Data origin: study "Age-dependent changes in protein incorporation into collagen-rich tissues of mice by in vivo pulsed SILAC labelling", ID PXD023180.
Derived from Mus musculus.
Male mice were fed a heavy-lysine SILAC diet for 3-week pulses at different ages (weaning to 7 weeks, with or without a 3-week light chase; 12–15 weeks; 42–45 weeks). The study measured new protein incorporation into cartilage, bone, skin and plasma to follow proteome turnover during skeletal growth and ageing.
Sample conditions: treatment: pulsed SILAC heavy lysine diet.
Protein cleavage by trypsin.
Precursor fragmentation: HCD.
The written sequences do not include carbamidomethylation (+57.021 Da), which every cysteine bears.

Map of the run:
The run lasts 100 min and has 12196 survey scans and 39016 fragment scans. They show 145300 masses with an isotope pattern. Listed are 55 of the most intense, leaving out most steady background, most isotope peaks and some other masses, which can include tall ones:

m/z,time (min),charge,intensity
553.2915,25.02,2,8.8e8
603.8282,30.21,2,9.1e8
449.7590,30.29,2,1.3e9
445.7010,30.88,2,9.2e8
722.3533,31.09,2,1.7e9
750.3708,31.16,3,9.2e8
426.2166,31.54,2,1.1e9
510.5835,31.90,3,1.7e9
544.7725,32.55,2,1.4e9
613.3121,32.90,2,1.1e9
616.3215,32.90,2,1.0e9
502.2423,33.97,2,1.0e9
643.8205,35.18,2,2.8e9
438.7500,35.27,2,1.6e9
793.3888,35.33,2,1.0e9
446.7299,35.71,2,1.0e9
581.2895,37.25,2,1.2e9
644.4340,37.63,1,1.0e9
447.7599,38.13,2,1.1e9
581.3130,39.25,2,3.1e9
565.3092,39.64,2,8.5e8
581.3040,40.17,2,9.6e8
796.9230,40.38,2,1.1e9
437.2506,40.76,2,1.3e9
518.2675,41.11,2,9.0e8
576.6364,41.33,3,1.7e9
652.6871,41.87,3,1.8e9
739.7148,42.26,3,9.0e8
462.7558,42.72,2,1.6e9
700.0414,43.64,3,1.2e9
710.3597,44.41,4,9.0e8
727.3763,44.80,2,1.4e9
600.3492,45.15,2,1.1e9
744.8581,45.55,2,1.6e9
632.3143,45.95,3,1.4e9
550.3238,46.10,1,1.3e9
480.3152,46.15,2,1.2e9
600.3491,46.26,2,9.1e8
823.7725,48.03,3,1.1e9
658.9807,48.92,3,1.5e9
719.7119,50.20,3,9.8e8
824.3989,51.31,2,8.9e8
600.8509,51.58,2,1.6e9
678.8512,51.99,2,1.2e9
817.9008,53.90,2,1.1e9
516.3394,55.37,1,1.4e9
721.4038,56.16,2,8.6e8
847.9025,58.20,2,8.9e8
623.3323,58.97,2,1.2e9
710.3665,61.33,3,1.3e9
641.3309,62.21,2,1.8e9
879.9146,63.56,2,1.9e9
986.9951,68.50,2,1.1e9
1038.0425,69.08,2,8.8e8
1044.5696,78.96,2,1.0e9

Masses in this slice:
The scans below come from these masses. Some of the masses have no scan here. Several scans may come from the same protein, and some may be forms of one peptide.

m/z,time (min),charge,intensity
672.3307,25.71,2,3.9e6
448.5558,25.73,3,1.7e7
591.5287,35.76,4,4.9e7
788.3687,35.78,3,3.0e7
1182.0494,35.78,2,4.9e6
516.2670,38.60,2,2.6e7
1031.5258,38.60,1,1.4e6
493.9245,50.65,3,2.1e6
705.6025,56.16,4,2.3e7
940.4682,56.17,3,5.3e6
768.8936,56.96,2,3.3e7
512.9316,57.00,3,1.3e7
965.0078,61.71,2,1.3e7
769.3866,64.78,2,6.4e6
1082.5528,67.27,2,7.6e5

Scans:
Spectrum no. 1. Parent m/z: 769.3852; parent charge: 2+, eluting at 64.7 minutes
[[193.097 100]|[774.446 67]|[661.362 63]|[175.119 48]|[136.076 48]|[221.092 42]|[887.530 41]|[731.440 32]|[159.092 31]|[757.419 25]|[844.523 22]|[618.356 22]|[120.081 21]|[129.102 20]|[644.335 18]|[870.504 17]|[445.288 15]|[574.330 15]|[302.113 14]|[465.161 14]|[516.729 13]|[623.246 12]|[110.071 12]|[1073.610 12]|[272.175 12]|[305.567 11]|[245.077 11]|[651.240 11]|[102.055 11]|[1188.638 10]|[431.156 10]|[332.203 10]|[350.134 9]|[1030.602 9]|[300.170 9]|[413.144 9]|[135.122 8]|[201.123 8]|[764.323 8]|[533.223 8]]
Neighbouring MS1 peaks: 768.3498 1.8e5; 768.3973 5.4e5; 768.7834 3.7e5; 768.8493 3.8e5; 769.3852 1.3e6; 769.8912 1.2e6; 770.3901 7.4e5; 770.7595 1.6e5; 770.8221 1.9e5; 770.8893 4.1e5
Ranked matches:
1. GYEDWLLSEIR[Deamidated]R, fairly confident, 85%
Source protein: Alpha-actinin-3 (Actn3, O88990)
Fragment assignments:
a2 193.097
y6 774.446
y5 661.362
y1 175.119
imm. Y 136.076
b2 221.092
y7 887.530
imm. W 159.092
y6-17 757.419
y5-17 644.335
y7-17 870.504
y3 445.288
y4 574.330
internal DW 302.113
b4 465.161
a5 623.246
y8 1073.610
internal WL-28 272.175
internal ED 245.077
b5 651.240
imm. E 102.055
y9 1188.638
internal EDW 431.156
y2 332.203
b3 350.134
internal WL 300.170
internal EDW-18 413.144
internal LS 201.123
b6 764.323

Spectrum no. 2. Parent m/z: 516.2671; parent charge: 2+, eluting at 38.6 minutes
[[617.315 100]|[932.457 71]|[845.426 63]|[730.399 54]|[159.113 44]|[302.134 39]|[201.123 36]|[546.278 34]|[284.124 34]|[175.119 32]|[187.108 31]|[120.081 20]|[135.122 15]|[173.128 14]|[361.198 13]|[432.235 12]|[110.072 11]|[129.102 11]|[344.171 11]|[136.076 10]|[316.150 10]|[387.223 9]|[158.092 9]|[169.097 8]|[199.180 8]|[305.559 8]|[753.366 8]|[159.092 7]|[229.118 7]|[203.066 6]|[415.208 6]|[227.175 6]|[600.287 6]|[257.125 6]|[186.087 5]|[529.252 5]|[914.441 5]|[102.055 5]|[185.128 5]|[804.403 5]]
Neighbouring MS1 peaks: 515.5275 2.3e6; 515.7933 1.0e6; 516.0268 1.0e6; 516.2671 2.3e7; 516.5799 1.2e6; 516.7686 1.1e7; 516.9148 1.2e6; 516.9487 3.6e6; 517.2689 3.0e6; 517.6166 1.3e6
Ranked matches:
1. VSDIANAWR, confident, 99%
Source protein: Alpha-actinin-3 (Actn3, O88990)
Fragment assignments:
y5 617.315
y8 932.457
y7 845.426
y6 730.399
a2 159.113
b3 302.134
internal DI-28 201.123
y4 546.278
b3-18 284.124
y1 175.119
b2 187.108
y2 361.198
y3 432.235
y2-17 344.171
internal SDI 316.150
y1-17 158.092
b2-18 169.097
imm. W 159.092
internal DI 229.118
internal SD 203.066
y3-17 415.208
y5-17 600.287
internal ANA 257.125
internal AN 186.087
y4-17 529.252
y8-18 914.441
internal IA 185.128

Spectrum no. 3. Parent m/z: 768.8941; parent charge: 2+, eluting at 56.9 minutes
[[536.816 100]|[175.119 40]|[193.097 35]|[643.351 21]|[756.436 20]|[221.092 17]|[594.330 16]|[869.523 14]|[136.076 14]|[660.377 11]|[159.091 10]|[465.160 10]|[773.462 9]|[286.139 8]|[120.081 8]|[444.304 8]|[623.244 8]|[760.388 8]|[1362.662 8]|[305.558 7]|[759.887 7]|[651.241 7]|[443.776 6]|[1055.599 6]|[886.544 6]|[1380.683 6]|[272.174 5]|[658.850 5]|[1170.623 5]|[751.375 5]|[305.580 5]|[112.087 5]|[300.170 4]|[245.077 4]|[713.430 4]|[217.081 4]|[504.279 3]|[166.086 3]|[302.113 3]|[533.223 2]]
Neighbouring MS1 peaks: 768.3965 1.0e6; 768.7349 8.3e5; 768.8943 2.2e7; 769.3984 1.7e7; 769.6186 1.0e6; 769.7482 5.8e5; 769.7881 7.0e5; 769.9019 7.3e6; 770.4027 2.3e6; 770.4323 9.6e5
Relative to scan 1, the neutral mass is about 0.98 Da lighter. Shared peaks include that scan's b2, b4, b5 and y1. Moved by the same mass: scan 1's y3 to 444.304, y5 to 660.377, y6 to 773.462, y7 to 886.544.
Ranked matches:
1. GYEDWLLSEIRR, confident, 99%
Source protein: Alpha-actinin-3 (Actn3, O88990)
Fragment assignments:
y8^2+ 536.816
y1 175.119
a2 193.097
y5-17 643.351
y6-17 756.436
b2 221.092
y9^2+ 594.330
y7-17 869.523
imm. Y 136.076
y5 660.377
imm. W 159.091
b4 465.160
y6 773.462
y3 444.304
a5 623.244
precursor-18^2+ isotope 760.388
b11 1362.662
precursor-18^2+ 759.887
b5 651.241
y7^2+ 443.776
y8-17 1055.599
y7 886.544
internal WL-28 272.174
y10^2+ 658.850
y9-17 1170.623
imm. R-17 112.087
internal WL 300.170
internal ED 245.077
internal SE 217.081
internal DW 302.113

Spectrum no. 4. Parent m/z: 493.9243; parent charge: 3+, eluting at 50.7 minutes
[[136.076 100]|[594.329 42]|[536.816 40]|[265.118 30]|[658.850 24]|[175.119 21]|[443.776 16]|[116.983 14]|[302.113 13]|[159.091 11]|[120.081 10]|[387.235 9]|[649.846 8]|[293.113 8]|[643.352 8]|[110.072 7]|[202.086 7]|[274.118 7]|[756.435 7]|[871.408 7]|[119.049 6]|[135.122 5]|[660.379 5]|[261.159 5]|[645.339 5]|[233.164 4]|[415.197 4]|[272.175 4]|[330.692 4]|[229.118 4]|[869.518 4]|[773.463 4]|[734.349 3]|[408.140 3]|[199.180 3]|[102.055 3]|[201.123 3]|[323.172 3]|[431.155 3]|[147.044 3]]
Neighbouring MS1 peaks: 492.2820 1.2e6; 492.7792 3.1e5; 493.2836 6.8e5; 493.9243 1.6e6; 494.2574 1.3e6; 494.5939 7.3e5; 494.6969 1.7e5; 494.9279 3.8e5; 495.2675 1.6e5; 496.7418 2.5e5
Against scan 3, this peptide measures about 57.02 Da lighter. The peaks in common include that scan's y1, y5, y6, y7^2+, y8^2+, y9^2+ and y10^2+. Moved by the same mass: scan 3's b4 to 408.140 (b3 here).
Ranked matches:
1. YEDWLLSEIRR, confident, 99%
Source protein: Alpha-actinin-3 (Actn3, O88990)
Fragment assignments:
imm. Y 136.076
y9^2+ 594.329
y8^2+ 536.816
a2 265.118
y10^2+ 658.850
y1 175.119
y7^2+ 443.776
internal DW 302.113
imm. W 159.091
y6^2+ 387.235
y10-18^2+ 649.846
b2 293.113
y5-17 643.352
internal DW-28 274.118
y6-17 756.435
y5 660.379
internal DWL 415.197
y5^2+ 330.692
y7-17 869.518
y6 773.463
b3 408.140
imm. E 102.055
internal LS 201.123
internal EDW 431.155

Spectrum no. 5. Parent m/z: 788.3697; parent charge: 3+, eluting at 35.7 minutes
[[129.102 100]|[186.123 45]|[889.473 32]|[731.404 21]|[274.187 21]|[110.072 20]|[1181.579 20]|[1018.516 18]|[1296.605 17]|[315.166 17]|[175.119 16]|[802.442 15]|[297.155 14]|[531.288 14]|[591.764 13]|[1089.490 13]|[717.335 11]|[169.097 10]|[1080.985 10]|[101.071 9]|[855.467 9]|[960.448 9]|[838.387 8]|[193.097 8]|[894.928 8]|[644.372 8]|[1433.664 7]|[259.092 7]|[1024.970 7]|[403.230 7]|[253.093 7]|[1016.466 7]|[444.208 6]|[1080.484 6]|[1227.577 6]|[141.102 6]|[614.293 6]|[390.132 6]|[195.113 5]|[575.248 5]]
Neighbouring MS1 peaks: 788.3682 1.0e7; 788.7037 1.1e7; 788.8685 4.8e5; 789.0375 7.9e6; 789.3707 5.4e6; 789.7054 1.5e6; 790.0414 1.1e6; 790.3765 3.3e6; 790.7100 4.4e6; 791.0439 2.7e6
Ranked matches:
1. GKEEMLNQHDYESASLQEVR, confident, 99%
Source protein: Alpha-actinin-3 (Actn3, O88990)
Fragment assignments:
b2 186.123
y8 889.473
y6 731.404
y2 274.187
imm. H 110.072
y10 1181.579
y9 1018.516
y11 1296.605
b3 315.166
y1 175.119
y7 802.442
b3-18 297.155
y4 531.288
b10^2+ 591.764
y18^2+ 1089.490
y12^2+ 717.335
b2-17 169.097
y18-17^2+ 1080.985
imm. Q 101.071
y16^2+ 960.448
y14^2+ 838.387
y15^2+ 894.928
y5 644.372
y12 1433.664
internal EE 259.092
y17^2+ 1024.970
y3 403.230
internal HD 253.093
y17-17^2+ 1016.466
b4 444.208
y18-18^2+ 1080.484
internal EEM 390.132
b5 575.248

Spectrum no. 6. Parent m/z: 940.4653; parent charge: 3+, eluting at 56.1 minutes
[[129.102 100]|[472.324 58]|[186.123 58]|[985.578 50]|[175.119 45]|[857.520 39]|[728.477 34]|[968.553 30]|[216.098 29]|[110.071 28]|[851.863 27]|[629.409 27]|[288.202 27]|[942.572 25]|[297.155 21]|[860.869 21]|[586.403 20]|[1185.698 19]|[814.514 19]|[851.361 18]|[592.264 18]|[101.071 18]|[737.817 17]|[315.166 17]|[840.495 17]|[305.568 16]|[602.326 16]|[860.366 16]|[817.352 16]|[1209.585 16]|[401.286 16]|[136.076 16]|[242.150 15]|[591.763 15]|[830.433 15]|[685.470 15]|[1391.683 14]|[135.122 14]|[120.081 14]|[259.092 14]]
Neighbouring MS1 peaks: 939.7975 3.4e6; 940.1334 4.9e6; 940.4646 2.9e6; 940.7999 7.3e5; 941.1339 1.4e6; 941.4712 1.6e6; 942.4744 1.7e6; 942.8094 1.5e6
Ranked matches:
1. GKEEMLNQHDYESASLQ[Deamidated]EVRALLR isolated at M+2, fairly confident, 85%
Source protein: Alpha-actinin-3 (Actn3, O88990)
Fragment assignments:
y4 472.324
b2 186.123
y8 985.578
y1 175.119
y8-17 968.553
imm. H 110.071
b15-18^2+ isotope 851.863
y2 288.202
b3-18 297.155
b15^2+ isotope 860.869
y10 1185.698
b15-18^2+ 851.361
b10^2+ isotope 592.264
imm. Q 101.071
b12^2+ 737.817
b3 315.166
b15^2+ 860.366
y3 401.286
imm. Y 136.076
b10^2+ 591.763
internal EE 259.092

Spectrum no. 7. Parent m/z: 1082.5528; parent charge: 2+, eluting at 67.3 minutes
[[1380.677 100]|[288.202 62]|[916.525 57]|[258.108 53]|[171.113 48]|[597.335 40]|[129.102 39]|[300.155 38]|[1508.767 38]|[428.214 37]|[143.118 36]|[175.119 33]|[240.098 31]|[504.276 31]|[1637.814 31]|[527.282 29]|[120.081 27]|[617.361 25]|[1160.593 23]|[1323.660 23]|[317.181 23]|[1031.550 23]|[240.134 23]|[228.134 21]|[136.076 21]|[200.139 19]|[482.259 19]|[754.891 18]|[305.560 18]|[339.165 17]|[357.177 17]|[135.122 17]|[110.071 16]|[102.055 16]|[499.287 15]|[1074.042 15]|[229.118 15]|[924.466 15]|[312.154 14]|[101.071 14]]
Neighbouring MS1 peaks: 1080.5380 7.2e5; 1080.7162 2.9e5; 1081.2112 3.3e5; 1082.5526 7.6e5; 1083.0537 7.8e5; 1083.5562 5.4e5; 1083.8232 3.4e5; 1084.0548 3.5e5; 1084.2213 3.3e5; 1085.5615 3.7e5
Ranked matches:
1. GLEQVEKGYEDWLLSEIR, confident, 99%
Source protein: Alpha-actinin-3 (Actn3, O88990)
Fragment assignments:
y11 1380.677
y2 288.202
y7 916.525
internal EQ 258.108
b2 171.113
b3 300.155
y12 1508.767
b4 428.214
a2 143.118
y1 175.119
internal EQ-18 240.098
y4 504.276
y13 1637.814
b5 527.282
y5 617.361
y9 1160.593
y10 1323.660
y8 1031.550
internal QV 228.134
imm. Y 136.076
internal QV-28 200.139
y12^2+ 754.891
internal EQV-18 339.165
internal EQV 357.177
imm. E 102.055
a5 499.287
precursor-17^2+ 1074.042
internal VE 229.118
y15-17^2+ 924.466
imm. Q 101.071

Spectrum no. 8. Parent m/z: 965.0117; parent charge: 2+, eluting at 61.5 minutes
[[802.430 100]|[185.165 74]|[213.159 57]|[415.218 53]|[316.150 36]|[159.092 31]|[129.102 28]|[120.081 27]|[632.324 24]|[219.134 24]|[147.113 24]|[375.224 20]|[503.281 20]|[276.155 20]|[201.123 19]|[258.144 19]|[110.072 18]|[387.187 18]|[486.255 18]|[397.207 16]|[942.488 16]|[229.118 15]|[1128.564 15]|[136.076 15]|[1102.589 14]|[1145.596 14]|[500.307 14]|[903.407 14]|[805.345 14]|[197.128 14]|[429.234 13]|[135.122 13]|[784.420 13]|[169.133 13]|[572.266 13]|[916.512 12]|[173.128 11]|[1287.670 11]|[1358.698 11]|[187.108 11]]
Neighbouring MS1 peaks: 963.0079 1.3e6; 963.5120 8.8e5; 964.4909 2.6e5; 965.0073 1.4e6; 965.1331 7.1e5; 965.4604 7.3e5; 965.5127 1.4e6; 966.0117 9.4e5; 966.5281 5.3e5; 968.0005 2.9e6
Ranked matches:
1. LVSDIANAWR[Deamidated]GLEQVEK, fairly confident, 90%
Source protein: Alpha-actinin-3 (Actn3, O88990)
Fragment assignments:
y7 802.430
a2 185.165
b2 213.159
b4 415.218
internal SDI 316.150
imm. W 159.092
y1-18 129.102
y5 632.324
y1 147.113
y3 375.224
y4 503.281
y2 276.155
internal DI-28 201.123
y2-18 258.144
internal SDIA 387.187
y4-17 486.255
b4-18 397.207
y8-17 942.488
internal DI 229.118
y9-17 1128.564
y9 1145.596
b8 784.420
internal VS 187.108

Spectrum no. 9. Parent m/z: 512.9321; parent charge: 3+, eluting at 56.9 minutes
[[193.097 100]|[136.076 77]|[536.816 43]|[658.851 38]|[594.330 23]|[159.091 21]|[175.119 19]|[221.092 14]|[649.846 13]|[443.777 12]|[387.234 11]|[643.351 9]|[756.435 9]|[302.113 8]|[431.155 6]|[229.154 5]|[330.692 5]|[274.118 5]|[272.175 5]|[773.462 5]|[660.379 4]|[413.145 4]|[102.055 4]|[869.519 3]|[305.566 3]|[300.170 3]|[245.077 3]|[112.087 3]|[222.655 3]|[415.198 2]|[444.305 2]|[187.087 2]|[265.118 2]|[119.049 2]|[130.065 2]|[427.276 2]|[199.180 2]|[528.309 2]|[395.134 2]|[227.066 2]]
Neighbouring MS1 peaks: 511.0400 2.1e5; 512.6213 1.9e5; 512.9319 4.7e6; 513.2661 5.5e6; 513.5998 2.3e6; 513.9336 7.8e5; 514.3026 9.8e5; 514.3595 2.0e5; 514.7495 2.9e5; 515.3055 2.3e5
The same neutral mass as scan 3, in a different charge state and at about the same time. The peaks in common include that scan's y1, y3, y5, y6, y7^2+, y8^2+, y9^2+ and y10^2+.
Ranked matches:
1. GYEDWLLSEIRR, confident, 99%
Source protein: Alpha-actinin-3 (Actn3, O88990)
Fragment assignments:
a2 193.097
imm. Y 136.076
y8^2+ 536.816
y10^2+ 658.851
y9^2+ 594.330
imm. W 159.091
y1 175.119
b2 221.092
y10-18^2+ 649.846
y7^2+ 443.777
y6^2+ 387.234
y5-17 643.351
y6-17 756.435
internal DW 302.113
internal EDW 431.155
y5^2+ 330.692
internal DW-28 274.118
internal WL-28 272.175
y6 773.462
y5 660.379
internal EDW-18 413.145
imm. E 102.055
y7-17 869.519
internal WL 300.170
internal ED 245.077
imm. R-17 112.087
y3^2+ 222.655
internal DWL 415.198
y3 444.305
y3-17 427.276
internal ED-18 227.066

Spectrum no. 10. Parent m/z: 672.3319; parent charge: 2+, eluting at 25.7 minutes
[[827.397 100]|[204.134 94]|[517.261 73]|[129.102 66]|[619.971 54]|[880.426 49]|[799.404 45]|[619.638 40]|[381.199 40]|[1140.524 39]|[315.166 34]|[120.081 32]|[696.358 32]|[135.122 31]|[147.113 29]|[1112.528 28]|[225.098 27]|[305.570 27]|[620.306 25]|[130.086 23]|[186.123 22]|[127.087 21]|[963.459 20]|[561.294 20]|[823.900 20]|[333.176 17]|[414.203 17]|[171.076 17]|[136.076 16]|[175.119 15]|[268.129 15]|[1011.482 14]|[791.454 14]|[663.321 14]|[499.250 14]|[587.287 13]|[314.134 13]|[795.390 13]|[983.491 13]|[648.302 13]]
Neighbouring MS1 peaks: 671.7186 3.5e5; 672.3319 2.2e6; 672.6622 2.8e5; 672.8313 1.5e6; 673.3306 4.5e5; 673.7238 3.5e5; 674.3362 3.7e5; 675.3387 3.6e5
Ranked matches:
1. SHRPAFMPSEGK, confident, 99%
Source protein: Alpha-actinin-3 (Actn3, O88990)
Fragment assignments:
b7 827.397
y2 204.134
y5 517.261
y1-18 129.102
a7 799.404
b3 381.199
b10 1140.524
y3-18 315.166
imm. F 120.081
b6 696.358
y1 147.113
a10 1112.528
b2 225.098
y11-17^2+ 620.306
y1-17 130.086
y2-18 186.123
y9 963.459
y3 333.176
b7^2+ 414.203
b9 1011.482
precursor-18^2+ 663.321
y5-18 499.250
internal PSE 314.134
a9 983.491
y6 648.302

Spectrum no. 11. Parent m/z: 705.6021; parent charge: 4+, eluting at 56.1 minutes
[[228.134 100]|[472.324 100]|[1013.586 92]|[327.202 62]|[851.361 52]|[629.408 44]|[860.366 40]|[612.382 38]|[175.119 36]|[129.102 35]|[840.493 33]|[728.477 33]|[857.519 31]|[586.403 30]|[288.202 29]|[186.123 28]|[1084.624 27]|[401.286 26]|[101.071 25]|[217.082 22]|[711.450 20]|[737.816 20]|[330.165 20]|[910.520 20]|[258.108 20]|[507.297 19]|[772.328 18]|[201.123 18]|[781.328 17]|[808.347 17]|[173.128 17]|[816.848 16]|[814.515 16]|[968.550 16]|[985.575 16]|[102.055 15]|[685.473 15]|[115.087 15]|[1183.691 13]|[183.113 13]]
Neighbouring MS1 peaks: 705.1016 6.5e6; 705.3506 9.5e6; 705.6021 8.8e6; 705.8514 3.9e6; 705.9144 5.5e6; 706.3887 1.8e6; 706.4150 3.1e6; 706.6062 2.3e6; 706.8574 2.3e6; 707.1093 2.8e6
Ranked matches:
1. GKEEMLNQHDYESASLQ[Deamidated]EVRALLR isolated at M+2, fairly confident, 85%
Source protein: Alpha-actinin-3 (Actn3, O88990)
Fragment assignments:
y4 472.324
b15-18^2+ 851.361
b15^2+ 860.366
y1 175.119
y2 288.202
b2 186.123
y3 401.286
imm. Q 101.071
b12^2+ 737.816
internal SLQ[Deamidated] 330.165
b13-18^2+ 772.328
b13^2+ 781.328
b14^2+ 816.848
y8-17 968.550
y8 985.575
imm. E 102.055

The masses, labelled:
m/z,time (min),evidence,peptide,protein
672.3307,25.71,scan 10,SHRPAFMPSEGK,Actn3
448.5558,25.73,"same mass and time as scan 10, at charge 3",SHRPAFMPSEGK,Actn3
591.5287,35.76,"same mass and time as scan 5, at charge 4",GKEEMLNQHDYESASLQEVR,Actn3
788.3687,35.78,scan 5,GKEEMLNQHDYESASLQEVR,Actn3
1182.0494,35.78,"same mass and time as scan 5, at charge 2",GKEEMLNQHDYESASLQEVR,Actn3
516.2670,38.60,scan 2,VSDIANAWR,Actn3
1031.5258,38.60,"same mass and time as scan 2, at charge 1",VSDIANAWR,Actn3
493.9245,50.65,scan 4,YEDWLLSEIRR,Actn3
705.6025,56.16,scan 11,GKEEMLNQHDYESASLQ[Deamidated]EVRALLR isolated at M+2,Actn3
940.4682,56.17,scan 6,GKEEMLNQHDYESASLQ[Deamidated]EVRALLR isolated at M+2,Actn3
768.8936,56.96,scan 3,GYEDWLLSEIRR,Actn3
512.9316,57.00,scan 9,GYEDWLLSEIRR,Actn3
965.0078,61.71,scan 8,LVSDIANAWR[Deamidated]GLEQVEK,Actn3
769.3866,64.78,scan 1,GYEDWLLSEIR[Deamidated]R,Actn3
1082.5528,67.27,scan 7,GLEQVEKGYEDWLLSEIR,Actn3

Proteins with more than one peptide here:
- Scans 1, 2, 3, 4, 5, 6, 7, 8, 9, 10 and 11: 8 peptides of Alpha-actinin-3 (Actn3, O88990). These scans cover residues 361-401 and 425-448 of its 900 residues.